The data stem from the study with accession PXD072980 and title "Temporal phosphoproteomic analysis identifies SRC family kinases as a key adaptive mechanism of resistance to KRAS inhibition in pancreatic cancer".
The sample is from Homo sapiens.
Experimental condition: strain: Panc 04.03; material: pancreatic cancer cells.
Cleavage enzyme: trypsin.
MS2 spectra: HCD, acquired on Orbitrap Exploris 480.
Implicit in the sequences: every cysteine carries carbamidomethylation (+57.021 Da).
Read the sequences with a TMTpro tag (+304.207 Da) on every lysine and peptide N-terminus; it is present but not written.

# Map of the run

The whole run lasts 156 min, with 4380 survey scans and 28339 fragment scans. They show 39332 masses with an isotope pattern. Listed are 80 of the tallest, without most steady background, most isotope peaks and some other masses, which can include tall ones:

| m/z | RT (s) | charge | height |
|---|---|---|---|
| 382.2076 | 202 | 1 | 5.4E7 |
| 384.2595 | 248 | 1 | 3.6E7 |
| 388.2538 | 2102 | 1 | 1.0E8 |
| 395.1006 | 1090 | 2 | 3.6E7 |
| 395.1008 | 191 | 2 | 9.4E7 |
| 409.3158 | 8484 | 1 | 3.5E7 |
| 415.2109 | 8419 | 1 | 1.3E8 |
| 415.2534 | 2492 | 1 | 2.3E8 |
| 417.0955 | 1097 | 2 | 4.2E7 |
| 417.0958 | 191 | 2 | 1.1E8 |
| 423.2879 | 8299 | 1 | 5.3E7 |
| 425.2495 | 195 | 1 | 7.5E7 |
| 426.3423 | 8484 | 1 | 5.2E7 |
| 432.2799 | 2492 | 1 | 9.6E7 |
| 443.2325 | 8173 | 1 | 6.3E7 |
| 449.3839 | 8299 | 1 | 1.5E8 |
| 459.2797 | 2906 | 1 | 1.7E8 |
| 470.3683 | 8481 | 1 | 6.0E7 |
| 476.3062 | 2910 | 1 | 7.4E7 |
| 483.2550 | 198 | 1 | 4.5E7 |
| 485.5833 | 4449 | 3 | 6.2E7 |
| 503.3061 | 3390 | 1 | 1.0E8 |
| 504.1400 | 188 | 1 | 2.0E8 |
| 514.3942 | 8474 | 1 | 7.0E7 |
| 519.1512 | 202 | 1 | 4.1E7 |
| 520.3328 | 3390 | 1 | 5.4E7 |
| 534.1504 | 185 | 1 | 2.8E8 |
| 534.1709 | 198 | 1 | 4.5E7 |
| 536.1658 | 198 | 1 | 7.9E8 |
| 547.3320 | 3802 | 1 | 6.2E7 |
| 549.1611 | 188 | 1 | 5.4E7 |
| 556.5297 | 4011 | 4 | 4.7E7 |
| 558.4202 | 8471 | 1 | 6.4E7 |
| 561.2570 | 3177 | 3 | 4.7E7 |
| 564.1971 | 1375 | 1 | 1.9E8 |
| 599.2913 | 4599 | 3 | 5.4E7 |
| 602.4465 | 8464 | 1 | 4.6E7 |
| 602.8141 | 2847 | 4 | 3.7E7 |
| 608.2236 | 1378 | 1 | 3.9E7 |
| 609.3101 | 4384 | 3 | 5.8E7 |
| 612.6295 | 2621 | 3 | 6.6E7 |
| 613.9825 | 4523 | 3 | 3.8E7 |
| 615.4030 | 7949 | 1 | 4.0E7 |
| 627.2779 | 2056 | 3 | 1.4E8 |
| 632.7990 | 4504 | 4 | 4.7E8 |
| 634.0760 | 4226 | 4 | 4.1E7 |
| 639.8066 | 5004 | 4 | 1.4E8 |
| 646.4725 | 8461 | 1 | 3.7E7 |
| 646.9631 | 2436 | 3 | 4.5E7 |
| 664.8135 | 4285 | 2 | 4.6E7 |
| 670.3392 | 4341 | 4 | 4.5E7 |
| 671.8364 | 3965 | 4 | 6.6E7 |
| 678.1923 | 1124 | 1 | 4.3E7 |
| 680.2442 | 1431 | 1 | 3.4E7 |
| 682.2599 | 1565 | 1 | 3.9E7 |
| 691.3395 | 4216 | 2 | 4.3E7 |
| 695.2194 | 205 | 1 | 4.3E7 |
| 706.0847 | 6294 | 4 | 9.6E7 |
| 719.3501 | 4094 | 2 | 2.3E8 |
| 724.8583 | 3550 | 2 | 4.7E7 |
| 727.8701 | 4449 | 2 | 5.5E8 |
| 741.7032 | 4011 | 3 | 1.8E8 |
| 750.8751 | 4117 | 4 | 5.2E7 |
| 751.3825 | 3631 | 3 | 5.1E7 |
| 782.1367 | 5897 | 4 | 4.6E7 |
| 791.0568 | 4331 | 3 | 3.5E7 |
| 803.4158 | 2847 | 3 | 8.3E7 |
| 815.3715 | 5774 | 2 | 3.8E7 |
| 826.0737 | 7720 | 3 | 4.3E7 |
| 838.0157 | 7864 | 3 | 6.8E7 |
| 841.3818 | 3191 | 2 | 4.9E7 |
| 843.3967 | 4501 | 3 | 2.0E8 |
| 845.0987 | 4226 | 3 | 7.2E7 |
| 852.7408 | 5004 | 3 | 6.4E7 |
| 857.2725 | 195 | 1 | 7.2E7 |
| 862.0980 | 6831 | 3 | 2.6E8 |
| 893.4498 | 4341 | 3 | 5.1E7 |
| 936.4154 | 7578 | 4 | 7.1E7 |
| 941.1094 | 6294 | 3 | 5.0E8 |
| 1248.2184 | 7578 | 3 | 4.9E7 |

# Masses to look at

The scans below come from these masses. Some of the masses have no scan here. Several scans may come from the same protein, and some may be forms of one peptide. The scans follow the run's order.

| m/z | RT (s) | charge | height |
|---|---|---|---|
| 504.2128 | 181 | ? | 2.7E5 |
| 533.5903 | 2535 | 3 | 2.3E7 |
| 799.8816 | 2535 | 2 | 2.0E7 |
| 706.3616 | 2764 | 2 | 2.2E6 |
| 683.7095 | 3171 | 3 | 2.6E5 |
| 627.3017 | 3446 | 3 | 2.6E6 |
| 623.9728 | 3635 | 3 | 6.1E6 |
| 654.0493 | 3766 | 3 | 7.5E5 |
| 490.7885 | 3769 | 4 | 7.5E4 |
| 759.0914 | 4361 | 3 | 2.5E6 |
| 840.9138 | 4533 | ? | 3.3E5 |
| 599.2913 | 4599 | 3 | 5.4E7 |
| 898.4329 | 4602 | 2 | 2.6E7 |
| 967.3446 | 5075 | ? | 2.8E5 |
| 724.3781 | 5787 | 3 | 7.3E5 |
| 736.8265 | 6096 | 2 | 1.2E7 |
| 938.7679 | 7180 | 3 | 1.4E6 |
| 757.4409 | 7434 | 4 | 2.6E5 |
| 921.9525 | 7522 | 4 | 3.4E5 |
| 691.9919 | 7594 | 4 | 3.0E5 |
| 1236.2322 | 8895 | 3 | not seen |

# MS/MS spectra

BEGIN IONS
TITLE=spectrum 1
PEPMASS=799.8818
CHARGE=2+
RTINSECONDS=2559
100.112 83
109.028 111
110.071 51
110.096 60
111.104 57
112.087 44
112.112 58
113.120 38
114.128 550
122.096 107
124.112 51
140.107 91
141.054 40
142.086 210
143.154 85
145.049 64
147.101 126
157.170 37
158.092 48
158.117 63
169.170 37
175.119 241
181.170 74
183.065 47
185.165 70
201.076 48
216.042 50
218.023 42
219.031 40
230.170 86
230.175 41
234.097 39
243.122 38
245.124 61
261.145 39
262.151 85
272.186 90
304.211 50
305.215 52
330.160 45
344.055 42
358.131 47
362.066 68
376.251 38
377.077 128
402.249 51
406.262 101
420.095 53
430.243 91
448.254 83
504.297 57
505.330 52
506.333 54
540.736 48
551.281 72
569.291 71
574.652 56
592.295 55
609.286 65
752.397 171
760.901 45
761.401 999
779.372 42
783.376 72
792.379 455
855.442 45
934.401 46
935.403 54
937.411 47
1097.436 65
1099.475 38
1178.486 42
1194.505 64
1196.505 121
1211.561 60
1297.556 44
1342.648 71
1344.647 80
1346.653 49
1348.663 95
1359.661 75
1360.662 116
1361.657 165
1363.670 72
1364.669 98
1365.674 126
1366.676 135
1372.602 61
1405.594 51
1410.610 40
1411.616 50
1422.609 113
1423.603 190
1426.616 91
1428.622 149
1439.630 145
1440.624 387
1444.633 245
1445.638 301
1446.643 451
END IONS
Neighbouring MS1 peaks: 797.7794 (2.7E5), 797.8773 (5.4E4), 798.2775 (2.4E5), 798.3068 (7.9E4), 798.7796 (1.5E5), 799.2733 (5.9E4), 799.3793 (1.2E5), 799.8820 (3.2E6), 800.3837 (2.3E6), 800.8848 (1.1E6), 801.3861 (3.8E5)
Assigned peaks: 175.12: y1, 262.15: y2, 934.40: y7, 406.26: b1, 505.33: b2, 752.40: b4, 158.09: y1-NH3, 245.12: y2-NH3, 112.09: imm. R-NH3, 216.04: imm. Y(ph), 305.22: cleaved tag, 935.40: y7 isotope
Sequence: TVCSTY[+79.9663]LQSR, 90%
Protein: Homeodomain-interacting protein kinase 3 (HIPK3, Q9H422)

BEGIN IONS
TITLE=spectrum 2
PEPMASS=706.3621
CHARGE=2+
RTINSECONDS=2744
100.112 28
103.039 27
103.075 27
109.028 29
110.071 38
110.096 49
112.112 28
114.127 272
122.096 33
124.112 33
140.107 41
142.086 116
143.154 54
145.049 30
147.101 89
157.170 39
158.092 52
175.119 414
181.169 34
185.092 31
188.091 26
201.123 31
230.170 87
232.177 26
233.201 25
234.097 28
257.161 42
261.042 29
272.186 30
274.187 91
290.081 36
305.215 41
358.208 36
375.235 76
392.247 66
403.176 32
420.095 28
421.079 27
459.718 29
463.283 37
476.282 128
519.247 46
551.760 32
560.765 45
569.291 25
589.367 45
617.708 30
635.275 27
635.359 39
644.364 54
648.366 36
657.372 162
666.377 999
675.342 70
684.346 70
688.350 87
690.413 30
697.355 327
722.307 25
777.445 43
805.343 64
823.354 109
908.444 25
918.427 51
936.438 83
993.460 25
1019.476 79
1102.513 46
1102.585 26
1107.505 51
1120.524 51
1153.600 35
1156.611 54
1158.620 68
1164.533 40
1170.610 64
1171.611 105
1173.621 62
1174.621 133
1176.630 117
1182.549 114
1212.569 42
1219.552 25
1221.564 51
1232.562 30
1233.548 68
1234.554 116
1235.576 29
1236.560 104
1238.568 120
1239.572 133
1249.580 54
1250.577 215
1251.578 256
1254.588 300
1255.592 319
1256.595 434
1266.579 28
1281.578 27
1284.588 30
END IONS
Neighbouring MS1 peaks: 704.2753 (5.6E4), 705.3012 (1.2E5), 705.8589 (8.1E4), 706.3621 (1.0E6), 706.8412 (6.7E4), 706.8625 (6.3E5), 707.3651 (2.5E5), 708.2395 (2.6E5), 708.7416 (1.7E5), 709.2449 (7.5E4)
Assigned peaks: 175.12: y1, 274.19: y2, 375.24: y3, 476.28: y4, 589.37: y5, 690.41: y6, 777.45: y7, 392.25: b1, 635.28: b2, 722.31: b3, 823.35: b4, 936.44: b5, 158.09: y1-NH3, 257.16: y2-NH3, 358.21: y3-NH3, 805.34: b4-H2O, 918.43: b5-H2O, 1019.48: b6-H2O, 1120.52: b7-H2O, 908.44: a5, 657.37: p-H3PO4++, 697.36: p-H2O++, 305.22: cleaved tag
Sequence: SY[+79.9663]STLTTVR, 99%
Protein: Nectin-4 (NECTIN4, Q96NY8)

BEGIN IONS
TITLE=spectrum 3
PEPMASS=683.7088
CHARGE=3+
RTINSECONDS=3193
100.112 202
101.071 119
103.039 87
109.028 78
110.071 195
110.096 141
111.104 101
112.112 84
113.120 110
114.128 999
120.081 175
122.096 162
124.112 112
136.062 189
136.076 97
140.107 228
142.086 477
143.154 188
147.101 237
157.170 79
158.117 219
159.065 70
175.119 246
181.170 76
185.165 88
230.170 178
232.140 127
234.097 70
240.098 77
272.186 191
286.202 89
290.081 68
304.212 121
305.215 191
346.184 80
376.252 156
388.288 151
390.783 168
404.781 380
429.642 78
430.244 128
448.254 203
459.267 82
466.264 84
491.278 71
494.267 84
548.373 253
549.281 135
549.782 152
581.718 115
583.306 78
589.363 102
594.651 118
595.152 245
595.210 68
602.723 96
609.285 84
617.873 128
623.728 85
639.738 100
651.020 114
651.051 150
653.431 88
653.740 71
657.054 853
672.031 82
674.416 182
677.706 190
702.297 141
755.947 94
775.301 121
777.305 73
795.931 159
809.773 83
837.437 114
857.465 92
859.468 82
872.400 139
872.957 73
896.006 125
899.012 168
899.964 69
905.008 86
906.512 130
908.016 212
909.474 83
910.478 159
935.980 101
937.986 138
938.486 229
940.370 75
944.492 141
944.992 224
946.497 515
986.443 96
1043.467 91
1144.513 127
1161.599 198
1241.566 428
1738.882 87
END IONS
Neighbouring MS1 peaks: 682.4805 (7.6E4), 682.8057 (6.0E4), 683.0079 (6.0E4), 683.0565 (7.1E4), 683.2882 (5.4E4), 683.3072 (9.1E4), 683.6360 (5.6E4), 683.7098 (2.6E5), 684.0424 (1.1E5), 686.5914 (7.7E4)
Assigned peaks: 175.12: y1, 232.14: y2, 346.18: y3, 459.27: y4, 702.30: y5, 872.40: y7, 986.44: y8, 1043.47: y9, 1144.51: y10, 1241.57: y11, 837.44: y12++, 376.25: b1, 404.78: b2++, 589.36: b6++, 617.87: b7++, 674.42: b8++, 795.93: b9++, 651.05: p-H3PO4+++, 677.71: p-H2O+++, 136.08: imm. Y, 305.22: cleaved tag
Sequence: AKPTGNGIY[+79.9663]INGR, 99%
Protein: Nectin-4 (NECTIN4, Q96NY8)

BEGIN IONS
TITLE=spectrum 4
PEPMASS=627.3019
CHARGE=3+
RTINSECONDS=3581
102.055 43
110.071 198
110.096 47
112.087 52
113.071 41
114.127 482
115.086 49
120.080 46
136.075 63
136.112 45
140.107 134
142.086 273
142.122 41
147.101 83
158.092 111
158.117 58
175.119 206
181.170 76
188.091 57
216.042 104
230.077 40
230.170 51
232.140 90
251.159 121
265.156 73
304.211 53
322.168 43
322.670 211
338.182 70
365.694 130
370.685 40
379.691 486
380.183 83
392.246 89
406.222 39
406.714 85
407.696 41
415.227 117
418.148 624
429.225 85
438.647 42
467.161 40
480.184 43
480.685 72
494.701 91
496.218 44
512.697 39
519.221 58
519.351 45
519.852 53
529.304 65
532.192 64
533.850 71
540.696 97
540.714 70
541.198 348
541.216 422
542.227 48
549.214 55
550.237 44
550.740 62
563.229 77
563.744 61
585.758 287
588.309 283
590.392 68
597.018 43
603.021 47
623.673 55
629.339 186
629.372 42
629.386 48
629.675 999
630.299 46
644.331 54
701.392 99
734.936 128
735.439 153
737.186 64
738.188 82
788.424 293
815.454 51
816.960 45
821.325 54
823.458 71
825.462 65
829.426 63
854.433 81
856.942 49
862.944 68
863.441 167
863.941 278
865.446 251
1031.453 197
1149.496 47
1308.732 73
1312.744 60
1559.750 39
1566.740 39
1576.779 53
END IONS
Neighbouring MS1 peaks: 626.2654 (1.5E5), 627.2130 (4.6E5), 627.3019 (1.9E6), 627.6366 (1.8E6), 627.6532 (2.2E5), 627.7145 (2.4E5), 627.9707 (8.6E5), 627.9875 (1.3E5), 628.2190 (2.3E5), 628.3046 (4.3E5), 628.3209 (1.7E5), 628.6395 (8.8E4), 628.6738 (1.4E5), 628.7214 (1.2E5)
Assigned peaks: none made
Sequence: none found

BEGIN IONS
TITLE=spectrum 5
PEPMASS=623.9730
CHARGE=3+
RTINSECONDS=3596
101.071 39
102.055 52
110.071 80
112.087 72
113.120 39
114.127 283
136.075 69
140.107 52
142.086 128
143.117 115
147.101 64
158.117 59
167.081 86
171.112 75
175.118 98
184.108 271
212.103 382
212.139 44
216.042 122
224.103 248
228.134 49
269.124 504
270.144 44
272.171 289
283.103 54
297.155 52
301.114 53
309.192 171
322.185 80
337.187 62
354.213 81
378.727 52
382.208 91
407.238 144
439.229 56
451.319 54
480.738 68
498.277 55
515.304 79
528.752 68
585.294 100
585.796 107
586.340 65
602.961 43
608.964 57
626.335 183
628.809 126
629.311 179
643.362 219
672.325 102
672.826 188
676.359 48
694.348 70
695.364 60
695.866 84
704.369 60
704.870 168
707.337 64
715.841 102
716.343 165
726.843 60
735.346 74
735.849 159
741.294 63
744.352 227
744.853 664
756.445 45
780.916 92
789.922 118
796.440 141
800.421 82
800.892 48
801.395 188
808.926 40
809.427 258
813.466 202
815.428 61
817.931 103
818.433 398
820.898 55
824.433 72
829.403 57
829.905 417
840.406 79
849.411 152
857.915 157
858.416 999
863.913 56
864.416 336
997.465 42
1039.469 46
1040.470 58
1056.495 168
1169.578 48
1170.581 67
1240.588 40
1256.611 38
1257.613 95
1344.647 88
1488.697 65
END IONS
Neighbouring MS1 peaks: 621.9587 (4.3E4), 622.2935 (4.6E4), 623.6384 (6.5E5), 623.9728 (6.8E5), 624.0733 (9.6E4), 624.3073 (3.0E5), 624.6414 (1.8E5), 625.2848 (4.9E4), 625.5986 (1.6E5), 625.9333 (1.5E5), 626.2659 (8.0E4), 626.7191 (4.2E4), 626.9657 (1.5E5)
Assigned peaks: 175.12: y1, 676.36: y6, 382.21: y7++, 439.23: y8++, 1256.61: y11, 628.81: y11++, 864.42: b4, 101.07: imm. Q, 102.06: imm. E, 110.07: imm. H, 112.09: imm. R-NH3, 629.31: y11++ isotope
Sequence: T[+79.9663]QHLENSLSAETR, 45%
Protein: Macoilin (MACO1, Q8N5G2), if the peptide is right

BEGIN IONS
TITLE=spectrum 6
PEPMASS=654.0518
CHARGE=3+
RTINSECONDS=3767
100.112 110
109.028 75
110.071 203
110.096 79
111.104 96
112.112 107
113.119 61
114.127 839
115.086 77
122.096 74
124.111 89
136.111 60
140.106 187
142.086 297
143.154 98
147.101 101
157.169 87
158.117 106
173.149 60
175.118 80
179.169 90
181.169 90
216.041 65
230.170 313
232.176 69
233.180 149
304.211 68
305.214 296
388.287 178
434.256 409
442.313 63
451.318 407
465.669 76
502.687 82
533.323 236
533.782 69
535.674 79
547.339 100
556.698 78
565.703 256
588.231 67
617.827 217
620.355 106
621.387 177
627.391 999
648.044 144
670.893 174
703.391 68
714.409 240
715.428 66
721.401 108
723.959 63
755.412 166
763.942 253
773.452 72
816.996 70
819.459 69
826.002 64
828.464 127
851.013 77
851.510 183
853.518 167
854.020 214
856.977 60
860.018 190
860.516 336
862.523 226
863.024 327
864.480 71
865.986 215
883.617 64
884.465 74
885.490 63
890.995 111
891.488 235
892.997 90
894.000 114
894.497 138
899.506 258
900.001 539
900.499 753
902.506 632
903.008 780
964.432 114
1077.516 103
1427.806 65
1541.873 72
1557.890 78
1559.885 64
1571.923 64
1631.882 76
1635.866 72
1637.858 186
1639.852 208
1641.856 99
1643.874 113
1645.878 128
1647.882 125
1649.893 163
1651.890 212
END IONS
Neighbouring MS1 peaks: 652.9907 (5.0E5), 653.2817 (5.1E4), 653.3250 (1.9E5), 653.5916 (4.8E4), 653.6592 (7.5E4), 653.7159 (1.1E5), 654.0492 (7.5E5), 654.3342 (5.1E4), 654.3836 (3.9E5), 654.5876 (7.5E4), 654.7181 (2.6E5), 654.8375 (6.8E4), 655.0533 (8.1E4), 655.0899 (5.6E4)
Assigned peaks: 451.32: y1, 883.62: y2, 442.31: y2++, 670.89: y5++, 1427.81: y6, 714.41: y6++, 763.94: y7++, 434.26: b1, 533.32: b2, 620.36: b3, 721.40: b4, 964.43: b5, 1077.52: b6, 755.41: b7++, 703.39: b4-H2O, 621.39: p-H3PO4+++, 648.04: p-H2O+++, 216.04: imm. Y(ph), 305.21: cleaved tag
Sequence: EVSTY[+79.9663]IKK, 99%
Protein: Elongation factor 1-alpha 1 (EEF1A1, P68104) (or a close relative)

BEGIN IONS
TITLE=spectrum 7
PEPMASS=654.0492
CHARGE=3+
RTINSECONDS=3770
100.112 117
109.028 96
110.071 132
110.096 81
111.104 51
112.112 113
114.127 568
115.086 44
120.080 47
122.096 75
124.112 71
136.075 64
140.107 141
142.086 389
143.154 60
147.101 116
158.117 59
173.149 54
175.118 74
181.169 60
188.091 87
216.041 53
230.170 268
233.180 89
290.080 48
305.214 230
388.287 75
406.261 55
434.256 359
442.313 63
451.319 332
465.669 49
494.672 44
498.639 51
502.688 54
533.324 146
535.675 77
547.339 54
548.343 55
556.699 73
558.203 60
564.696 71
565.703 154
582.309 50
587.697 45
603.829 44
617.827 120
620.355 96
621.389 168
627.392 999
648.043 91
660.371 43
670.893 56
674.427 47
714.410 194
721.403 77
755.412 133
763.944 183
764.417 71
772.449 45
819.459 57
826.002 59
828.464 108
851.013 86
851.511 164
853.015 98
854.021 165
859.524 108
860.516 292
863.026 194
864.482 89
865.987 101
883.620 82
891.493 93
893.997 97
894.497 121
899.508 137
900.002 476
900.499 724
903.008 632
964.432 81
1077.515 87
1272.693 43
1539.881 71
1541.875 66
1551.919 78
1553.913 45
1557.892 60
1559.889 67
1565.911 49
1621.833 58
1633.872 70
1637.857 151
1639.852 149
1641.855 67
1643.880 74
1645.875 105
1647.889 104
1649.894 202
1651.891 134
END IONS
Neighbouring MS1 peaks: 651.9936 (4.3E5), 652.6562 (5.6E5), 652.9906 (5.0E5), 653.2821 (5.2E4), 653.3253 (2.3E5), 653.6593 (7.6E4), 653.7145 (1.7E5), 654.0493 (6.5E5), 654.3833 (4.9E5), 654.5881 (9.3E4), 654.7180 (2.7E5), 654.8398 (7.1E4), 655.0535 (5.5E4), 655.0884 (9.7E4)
The same precursor as scan 6 and at about the same time. The peaks in common include scan 6's b6, b7++, y1, y2, y2++, y5++, y6++ and y7++.
Assigned peaks: 451.32: y1, 883.62: y2, 442.31: y2++, 670.89: y5++, 714.41: y6++, 763.94: y7++, 434.26: b1, 533.32: b2, 620.36: b3, 721.40: b4, 964.43: b5, 1077.52: b6, 755.41: b7++, 406.26: a1, 621.39: p-H3PO4+++, 648.04: p-H2O+++, 136.08: imm. Y, 216.04: imm. Y(ph), 305.21: cleaved tag
Sequence: EVSTY[+79.9663]IKK, 99%
Protein: Elongation factor 1-alpha 1 (EEF1A1, P68104) (or a close relative)

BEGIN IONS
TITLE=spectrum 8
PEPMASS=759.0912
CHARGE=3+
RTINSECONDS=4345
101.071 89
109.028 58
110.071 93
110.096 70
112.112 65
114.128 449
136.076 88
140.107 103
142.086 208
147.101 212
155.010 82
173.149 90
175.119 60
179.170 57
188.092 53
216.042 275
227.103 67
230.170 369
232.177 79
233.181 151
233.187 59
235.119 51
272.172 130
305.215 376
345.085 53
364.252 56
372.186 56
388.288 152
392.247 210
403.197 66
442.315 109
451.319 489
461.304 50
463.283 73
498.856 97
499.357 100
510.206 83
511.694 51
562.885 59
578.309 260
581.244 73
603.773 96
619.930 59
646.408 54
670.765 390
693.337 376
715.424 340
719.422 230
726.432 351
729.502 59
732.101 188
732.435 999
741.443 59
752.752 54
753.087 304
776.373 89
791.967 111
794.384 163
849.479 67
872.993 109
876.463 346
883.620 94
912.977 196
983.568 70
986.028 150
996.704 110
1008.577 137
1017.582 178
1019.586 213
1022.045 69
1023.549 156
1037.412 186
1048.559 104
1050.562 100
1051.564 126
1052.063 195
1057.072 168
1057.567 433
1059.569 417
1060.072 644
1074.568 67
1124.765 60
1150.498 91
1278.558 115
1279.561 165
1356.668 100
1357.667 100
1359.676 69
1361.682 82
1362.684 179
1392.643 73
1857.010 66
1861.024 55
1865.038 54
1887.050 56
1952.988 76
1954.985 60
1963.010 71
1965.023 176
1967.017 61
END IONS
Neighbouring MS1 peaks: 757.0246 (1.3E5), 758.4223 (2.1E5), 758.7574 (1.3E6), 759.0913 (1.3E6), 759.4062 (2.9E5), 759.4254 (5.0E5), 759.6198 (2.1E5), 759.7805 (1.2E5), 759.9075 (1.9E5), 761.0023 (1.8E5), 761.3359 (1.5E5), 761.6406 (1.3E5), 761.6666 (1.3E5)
Assigned peaks: 451.32: y1, 883.62: y2, 442.32: y2++, 996.70: y3, 498.86: y3++, 1124.77: y4, 562.89: y4++, 392.25: b1, 463.28: b2, 578.31: b3, 693.34: b4, 794.38: b5, 1037.41: b6, 1150.50: b7, 1278.56: b8, 732.44: y6-NH3++, 776.37: b5-H2O, 364.25: a1, 752.75: p-H2O+++, 753.09: p-NH3+++, 101.07: imm. Q, 136.08: imm. Y, 216.04: imm. Y(ph), 305.22: cleaved tag, 499.36: y3++ isotope, 1279.56: b8 isotope
Sequence: SADDTY[+79.9663]LQLKK selected as M+1, 90%
Protein: Pleckstrin homology domain-containing family A member 7 (PLEKHA7, Q6IQ23)

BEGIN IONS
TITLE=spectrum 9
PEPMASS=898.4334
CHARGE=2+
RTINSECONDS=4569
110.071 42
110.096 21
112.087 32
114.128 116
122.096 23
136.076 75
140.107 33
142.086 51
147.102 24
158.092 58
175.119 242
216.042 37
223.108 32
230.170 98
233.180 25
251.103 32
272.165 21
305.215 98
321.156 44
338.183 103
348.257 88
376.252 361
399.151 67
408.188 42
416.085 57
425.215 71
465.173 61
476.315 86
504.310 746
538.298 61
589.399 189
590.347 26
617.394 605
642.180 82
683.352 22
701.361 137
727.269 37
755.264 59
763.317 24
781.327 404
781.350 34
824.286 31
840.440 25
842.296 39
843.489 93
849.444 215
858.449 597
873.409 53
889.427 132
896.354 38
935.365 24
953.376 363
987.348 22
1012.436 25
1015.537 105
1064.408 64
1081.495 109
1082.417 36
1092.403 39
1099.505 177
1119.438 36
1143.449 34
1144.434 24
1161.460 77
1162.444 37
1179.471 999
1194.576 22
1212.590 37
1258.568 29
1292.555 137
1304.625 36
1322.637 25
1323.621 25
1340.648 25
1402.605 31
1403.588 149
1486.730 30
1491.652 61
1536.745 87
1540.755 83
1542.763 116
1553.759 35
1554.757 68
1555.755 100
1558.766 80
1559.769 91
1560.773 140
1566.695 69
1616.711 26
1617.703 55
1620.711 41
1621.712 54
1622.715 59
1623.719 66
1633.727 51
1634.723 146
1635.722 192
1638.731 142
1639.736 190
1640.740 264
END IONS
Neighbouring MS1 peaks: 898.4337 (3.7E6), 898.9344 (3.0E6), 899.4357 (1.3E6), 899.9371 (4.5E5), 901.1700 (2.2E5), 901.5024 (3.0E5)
Assigned peaks: 175.12: y1, 338.18: y2, 425.22: y3, 538.30: y4, 781.33: y5, 896.35: y6, 953.38: y7, 1082.42: y8, 1179.47: y9, 1292.56: y10, 376.25: b1, 504.31: b2, 617.39: b3, 843.49: b5, 1015.54: b7, 1258.57: b8, 158.09: y1-NH3, 321.16: y2-NH3, 408.19: y3-NH3, 763.32: y5-H2O, 935.37: y7-H2O, 1064.41: y8-H2O, 1161.46: y9-H2O, 1162.44: y9-NH3, 1402.61: y11-H2O, 1403.59: y11-NH3, 348.26: a1, 476.32: a2, 589.40: a3, 849.44: p-H3PO4++, 889.43: p-H2O++, 223.11: internal SY-CO, 251.10: internal SY, 399.15: internal PEGD, 416.09: internal GDY[+79.9663], 642.18: internal PEGDY[+79.9663], 755.26: internal PEGDY[+79.9663]L, 112.09: imm. R-NH3, 136.08: imm. Y, 216.04: imm. Y(ph), 305.22: cleaved tag
Sequence: AQIPEGDY[+79.9663]LSYR, 99%
Protein: Erbin (ERBIN, Q96RT1)

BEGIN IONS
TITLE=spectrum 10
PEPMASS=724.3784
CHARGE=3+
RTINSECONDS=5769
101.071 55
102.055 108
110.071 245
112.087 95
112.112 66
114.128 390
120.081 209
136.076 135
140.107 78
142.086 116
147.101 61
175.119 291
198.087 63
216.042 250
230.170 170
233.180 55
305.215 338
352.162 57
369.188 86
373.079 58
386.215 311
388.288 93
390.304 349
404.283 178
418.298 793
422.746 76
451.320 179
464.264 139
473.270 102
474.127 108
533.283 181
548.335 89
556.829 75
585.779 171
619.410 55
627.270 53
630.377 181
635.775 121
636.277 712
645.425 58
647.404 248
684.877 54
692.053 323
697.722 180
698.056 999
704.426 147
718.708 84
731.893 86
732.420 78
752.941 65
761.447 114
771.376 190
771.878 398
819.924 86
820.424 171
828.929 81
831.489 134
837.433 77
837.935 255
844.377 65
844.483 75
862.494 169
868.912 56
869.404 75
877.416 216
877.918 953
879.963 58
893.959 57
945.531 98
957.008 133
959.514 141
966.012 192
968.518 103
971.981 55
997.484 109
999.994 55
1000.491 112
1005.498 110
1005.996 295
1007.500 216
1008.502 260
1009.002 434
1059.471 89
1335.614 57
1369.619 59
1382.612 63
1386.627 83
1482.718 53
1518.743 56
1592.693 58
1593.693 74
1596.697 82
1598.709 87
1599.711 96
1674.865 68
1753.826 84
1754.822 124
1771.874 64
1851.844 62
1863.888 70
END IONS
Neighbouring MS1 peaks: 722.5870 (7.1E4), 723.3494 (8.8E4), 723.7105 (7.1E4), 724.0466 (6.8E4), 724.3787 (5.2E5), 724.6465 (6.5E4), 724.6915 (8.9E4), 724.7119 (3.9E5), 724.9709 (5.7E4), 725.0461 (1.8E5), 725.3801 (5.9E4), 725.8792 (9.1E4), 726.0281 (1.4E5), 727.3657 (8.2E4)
Assigned peaks: 175.12: y1, 386.22: y3, 533.28: y4, 556.83: y6++, 771.38: y9++, 1753.83: y11, 877.42: y11++, 418.30: b1, 630.38: b3, 1059.47: b6, 819.92: b8++, 369.19: y3-NH3, 390.30: a1, 718.71: p-NH3+++, 102.06: imm. E, 112.09: imm. R-NH3, 120.08: imm. F, 136.08: imm. Y, 216.04: imm. Y(ph), 305.22: cleaved tag, 1754.82: y11 isotope
Sequence: LPDGY[+79.9663]EFKFPNR, 99%
Protein: Galectin-1 (LGALS1, P09382)

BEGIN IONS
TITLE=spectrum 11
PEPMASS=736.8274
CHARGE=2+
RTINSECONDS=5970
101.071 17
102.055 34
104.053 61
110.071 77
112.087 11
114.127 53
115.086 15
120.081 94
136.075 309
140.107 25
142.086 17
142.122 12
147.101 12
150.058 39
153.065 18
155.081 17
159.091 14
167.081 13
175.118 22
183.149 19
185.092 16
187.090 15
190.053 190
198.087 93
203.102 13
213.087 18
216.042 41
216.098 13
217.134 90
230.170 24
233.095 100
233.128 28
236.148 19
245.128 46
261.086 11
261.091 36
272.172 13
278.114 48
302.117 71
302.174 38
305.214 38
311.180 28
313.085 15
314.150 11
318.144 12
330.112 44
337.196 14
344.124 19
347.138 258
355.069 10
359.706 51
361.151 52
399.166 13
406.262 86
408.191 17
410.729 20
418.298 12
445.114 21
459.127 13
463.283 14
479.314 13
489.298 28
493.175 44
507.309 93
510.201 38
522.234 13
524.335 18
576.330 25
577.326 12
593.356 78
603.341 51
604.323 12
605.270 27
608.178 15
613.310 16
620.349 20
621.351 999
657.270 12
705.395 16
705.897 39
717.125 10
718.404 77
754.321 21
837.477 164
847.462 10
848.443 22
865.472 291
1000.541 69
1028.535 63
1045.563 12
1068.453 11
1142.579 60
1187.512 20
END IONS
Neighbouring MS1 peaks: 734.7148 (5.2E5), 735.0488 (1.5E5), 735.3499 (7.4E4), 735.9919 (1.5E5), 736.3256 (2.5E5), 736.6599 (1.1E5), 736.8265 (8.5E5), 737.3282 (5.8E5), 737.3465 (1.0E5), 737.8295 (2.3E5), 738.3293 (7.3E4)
Assigned peaks: 150.06: y1, 445.11: y3, 608.18: y4, 406.26: b1, 507.31: b2, 621.35: b3, 718.40: b4, 865.47: b5, 1028.54: b6, 1142.58: b7, 233.10: y2-H3PO4, 347.14: y3-H3PO4, 510.20: y4-H3PO4, 657.27: y5-H3PO4, 754.32: y6-H3PO4, 489.30: b2-H2O, 603.34: b3-H2O, 604.32: b3-NH3, 847.46: b5-H2O, 848.44: b5-NH3, 479.31: a2, 593.36: a3, 837.48: a5, 1000.54: a6, 198.09: internal TN-H2O, 216.10: internal TN, 217.13: internal PF-CO, 245.13: internal PF, 278.11: internal YN, 408.19: internal PFY, 459.13: internal YNT[+79.9663], 522.23: internal NPFY, 104.05: imm. M, 120.08: imm. F, 136.08: imm. Y, 305.21: cleaved tag
Sequence: TTNPFYNT[+79.9663]M, 99%
Protein: Protein phosphatase Slingshot homolog 2 (SSH2, Q76I76)

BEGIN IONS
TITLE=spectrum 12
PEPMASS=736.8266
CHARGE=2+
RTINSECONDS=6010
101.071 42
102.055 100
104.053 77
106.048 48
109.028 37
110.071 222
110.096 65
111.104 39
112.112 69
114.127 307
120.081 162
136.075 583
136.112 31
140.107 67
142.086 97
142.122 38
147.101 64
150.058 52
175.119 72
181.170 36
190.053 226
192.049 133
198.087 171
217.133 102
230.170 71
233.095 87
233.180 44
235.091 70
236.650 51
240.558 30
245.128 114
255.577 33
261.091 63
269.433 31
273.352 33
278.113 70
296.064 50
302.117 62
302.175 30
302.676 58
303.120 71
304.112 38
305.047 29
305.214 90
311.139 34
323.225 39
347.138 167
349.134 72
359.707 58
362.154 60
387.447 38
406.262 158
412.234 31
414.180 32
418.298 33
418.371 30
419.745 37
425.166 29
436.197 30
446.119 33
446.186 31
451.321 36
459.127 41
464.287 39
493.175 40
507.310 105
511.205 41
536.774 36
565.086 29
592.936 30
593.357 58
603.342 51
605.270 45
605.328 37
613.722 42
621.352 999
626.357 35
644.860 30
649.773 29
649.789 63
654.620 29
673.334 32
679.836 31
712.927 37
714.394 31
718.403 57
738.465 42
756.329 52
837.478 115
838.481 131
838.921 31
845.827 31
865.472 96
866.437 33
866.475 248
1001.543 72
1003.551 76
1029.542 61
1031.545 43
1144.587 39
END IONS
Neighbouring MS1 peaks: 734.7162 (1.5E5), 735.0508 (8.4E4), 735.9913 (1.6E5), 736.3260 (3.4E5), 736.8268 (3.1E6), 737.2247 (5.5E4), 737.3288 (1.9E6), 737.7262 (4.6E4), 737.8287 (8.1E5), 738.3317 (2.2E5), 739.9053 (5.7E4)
The same precursor as scan 11. The peaks in common include scan 11's b1, b2, b3, b4, b5 and y1.
Assigned peaks: 150.06: y1, 406.26: b1, 507.31: b2, 621.35: b3, 718.40: b4, 865.47: b5, 233.10: y2-H3PO4, 347.14: y3-H3PO4, 603.34: b3-H2O, 593.36: a3, 837.48: a5, 459.13: internal YNT[+79.9663], 104.05: imm. M, 120.08: imm. F, 136.08: imm. Y, 305.21: cleaved tag
Sequence: TTNPFYNT[+79.9663]M, 90% or TTNPFY[+79.9663]NTM, 10%
Protein: Protein phosphatase Slingshot homolog 2 (SSH2, Q76I76)

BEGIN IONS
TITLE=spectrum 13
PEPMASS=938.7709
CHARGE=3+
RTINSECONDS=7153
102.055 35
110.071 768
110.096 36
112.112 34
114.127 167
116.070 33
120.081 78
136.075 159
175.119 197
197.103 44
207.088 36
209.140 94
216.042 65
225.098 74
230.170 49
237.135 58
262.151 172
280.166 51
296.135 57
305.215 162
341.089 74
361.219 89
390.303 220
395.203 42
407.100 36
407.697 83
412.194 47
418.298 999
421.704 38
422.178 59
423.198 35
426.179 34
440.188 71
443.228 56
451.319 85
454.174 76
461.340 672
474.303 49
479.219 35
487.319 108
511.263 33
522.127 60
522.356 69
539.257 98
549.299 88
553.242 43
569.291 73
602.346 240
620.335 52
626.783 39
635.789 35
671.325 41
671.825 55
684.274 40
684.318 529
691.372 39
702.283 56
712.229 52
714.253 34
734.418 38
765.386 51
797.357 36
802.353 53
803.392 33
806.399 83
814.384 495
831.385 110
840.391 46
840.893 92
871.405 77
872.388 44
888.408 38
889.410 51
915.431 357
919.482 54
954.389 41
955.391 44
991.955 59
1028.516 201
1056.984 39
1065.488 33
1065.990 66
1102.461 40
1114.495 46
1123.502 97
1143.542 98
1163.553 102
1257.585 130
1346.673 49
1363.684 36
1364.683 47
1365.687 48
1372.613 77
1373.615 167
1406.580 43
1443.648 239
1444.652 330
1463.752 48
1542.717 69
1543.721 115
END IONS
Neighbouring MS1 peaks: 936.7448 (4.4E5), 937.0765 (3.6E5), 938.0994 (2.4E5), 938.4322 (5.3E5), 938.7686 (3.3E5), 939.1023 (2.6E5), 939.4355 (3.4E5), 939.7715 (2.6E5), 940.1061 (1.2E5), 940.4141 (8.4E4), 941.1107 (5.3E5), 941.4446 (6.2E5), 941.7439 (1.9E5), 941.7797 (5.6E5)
Assigned peaks: none made
Sequence: no peptide assigned

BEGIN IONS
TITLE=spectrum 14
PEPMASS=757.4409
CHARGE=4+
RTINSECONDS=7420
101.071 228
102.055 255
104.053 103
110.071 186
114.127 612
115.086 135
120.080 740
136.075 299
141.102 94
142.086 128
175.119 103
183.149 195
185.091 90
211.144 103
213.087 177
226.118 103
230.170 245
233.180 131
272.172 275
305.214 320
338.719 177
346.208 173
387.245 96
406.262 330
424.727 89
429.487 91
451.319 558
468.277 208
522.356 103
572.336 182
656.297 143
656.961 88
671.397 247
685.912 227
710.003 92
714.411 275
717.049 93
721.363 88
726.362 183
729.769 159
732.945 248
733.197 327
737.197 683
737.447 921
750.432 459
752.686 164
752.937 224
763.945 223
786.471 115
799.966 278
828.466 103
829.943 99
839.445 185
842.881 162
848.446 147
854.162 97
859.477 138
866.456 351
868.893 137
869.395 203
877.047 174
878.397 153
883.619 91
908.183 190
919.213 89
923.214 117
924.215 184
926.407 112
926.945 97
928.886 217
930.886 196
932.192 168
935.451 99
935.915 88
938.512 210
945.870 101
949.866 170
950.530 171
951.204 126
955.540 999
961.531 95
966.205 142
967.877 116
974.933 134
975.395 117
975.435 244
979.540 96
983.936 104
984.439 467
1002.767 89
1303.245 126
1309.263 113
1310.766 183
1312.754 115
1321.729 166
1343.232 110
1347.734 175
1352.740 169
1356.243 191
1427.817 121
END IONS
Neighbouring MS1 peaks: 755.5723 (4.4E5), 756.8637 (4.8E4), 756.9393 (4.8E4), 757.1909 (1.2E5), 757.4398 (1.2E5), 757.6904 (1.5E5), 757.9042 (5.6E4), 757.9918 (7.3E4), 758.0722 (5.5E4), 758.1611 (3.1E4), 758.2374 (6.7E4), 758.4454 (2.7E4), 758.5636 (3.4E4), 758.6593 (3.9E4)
Assigned peaks: 451.32: y1, 883.62: y2, 1427.82: y6, 714.41: y6++, 763.95: y7++, 828.47: y8++, 729.77: y10+++, 468.28: b1, 726.36: b3, 839.45: b4, 938.51: b5, 685.91: b6++, 750.43: b7++, 799.97: b8++, 752.69: p-H2O++++, 752.94: p-NH3++++, 102.06: imm. E, 136.08: imm. Y, 305.21: cleaved tag
Sequence: YEEIVKEVSTY[+79.9663]IKK selected as M+1, 90%
Protein: Elongation factor 1-alpha 1 (EEF1A1, P68104) (or a close relative)

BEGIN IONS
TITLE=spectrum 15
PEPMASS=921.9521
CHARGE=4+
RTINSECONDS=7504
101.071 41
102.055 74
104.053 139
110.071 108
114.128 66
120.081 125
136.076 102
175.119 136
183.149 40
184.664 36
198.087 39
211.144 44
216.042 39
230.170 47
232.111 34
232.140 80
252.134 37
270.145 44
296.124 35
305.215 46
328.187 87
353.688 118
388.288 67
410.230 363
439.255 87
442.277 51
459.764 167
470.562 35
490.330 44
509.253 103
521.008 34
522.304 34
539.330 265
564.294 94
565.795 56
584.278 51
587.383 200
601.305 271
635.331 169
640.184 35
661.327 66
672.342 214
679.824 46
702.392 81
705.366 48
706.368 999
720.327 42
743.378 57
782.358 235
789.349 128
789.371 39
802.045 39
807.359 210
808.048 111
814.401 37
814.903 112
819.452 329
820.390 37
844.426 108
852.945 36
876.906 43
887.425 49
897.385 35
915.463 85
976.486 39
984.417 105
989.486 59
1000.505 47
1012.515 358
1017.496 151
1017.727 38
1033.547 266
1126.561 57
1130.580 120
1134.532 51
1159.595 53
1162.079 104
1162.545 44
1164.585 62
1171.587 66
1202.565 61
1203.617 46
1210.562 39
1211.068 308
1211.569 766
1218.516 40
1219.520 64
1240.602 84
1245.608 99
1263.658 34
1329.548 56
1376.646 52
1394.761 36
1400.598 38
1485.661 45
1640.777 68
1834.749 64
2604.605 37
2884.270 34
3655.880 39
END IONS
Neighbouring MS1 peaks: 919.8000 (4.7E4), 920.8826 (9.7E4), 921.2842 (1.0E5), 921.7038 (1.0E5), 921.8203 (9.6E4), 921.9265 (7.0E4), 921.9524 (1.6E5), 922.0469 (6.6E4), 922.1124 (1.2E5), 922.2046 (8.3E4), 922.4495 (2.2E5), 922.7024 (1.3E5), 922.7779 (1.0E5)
Assigned peaks: 175.12: y1, 232.14: y2, 442.28: y4, 539.33: y5, 782.36: y6, 897.39: y7, 984.42: y8, 1218.52: y10, 1834.75: y15, 1162.55: y17++, 1211.07: y18++, 564.29: b3, 635.33: b4, 706.37: b5, 819.45: b6, 1033.55: b8, 1164.59: b9, 1263.66: b10, 522.30: y5-NH3, 1329.55: y11-H2O, 1202.57: y18-NH3++, 328.19: internal IVD, 587.38: internal PGK, 102.06: imm. E, 104.05: imm. M, 120.08: imm. F, 136.08: imm. Y, 216.04: imm. Y(ph), 305.22: cleaved tag, 1211.57: y18++ isotope, 1219.52: y10 isotope
Sequence: SGDAAIVDMVPGKPMCVESFSDY[+79.9663]PPLGR selected as M+1, 99%
Protein: Elongation factor 1-alpha 1 (EEF1A1, P68104) (or a close relative)

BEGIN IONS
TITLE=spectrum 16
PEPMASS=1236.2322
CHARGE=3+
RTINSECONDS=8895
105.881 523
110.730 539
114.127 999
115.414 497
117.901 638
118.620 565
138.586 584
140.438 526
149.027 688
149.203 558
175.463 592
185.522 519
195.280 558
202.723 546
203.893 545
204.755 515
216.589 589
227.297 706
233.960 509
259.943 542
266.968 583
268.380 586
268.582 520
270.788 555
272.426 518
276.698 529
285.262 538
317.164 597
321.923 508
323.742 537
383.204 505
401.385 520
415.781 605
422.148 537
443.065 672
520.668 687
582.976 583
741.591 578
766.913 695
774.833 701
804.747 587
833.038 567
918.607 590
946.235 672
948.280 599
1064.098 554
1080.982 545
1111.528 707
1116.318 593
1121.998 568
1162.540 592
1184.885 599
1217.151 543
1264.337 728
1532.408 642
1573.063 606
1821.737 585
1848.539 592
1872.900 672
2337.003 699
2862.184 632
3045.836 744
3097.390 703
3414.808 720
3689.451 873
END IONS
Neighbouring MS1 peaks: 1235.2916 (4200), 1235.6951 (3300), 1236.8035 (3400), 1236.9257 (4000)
Assigned peaks: 1821.74: y15
Sequence: VDGDTLGFPPLTTEHSGIY[+79.9663]VCHVSNEFSSR selected as M+1, 55% or PGFYGASPS[+79.9663]GGLEESDFQTTGQFGFPEGRSGR, 15%
Protein: Nectin-4 (NECTIN4, Q96NY8), if the peptide is right

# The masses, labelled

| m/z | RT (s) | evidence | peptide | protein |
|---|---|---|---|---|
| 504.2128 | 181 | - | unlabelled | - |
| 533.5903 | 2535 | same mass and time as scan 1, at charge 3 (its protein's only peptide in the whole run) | TVCSTY[+79.9663]LQSR | HIPK3 (rests on one peptide) |
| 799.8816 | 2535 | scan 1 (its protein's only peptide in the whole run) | TVCSTY[+79.9663]LQSR | HIPK3 (rests on one peptide) |
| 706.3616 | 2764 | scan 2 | SY[+79.9663]STLTTVR | NECTIN4 |
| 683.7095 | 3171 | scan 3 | AKPTGNGIY[+79.9663]INGR | NECTIN4 |
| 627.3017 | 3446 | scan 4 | unlabelled | - |
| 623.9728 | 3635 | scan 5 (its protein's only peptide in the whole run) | T[+79.9663]QHLENSLSAETR (only a guess) | MACO1, if the peptide is right (rests on one peptide) |
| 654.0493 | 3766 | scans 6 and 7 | EVSTY[+79.9663]IKK | EEF1A1 (or a close relative) |
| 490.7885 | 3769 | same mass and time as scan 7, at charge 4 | EVSTY[+79.9663]IKK | EEF1A1 (or a close relative) |
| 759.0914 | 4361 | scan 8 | SADDTY[+79.9663]LQLKK selected as M+1 | PLEKHA7 |
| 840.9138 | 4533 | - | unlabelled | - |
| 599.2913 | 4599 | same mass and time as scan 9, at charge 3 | AQIPEGDY[+79.9663]LSYR | ERBIN |
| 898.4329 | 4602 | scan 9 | AQIPEGDY[+79.9663]LSYR | ERBIN |
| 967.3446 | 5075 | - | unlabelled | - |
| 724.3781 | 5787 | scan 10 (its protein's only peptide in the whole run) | LPDGY[+79.9663]EFKFPNR | LGALS1 (rests on one peptide) |
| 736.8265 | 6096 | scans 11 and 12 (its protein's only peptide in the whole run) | TTNPFYNT[+79.9663]M | SSH2 (rests on one peptide) |
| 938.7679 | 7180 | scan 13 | unlabelled | - |
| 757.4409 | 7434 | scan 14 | YEEIVKEVSTY[+79.9663]IKK selected as M+1 | EEF1A1 (or a close relative) |
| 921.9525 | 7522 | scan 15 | SGDAAIVDMVPGKPMCVESFSDY[+79.9663]PPLGR selected as M+1 | EEF1A1 (or a close relative) |
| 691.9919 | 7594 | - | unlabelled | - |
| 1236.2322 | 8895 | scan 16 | VDGDTLGFPPLTTEHSGIY[+79.9663]VCHVSNEFSSR selected as M+1 (uncertain) | NECTIN4, if the peptide is right |

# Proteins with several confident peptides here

- Scans 2 and 3: 2 peptides of Nectin-4 (NECTIN4, Q96NY8). These scans cover residues 444-452 and 494-506 of its 510 residues. Scan 16 may belong here too.
- Scans 6, 7, 14 and 15: 3 peptides of Elongation factor 1-alpha 1 (EEF1A1, P68104). These scans cover residues 167-180 and 396-423 of its 462 residues. Each could also come from a close relative.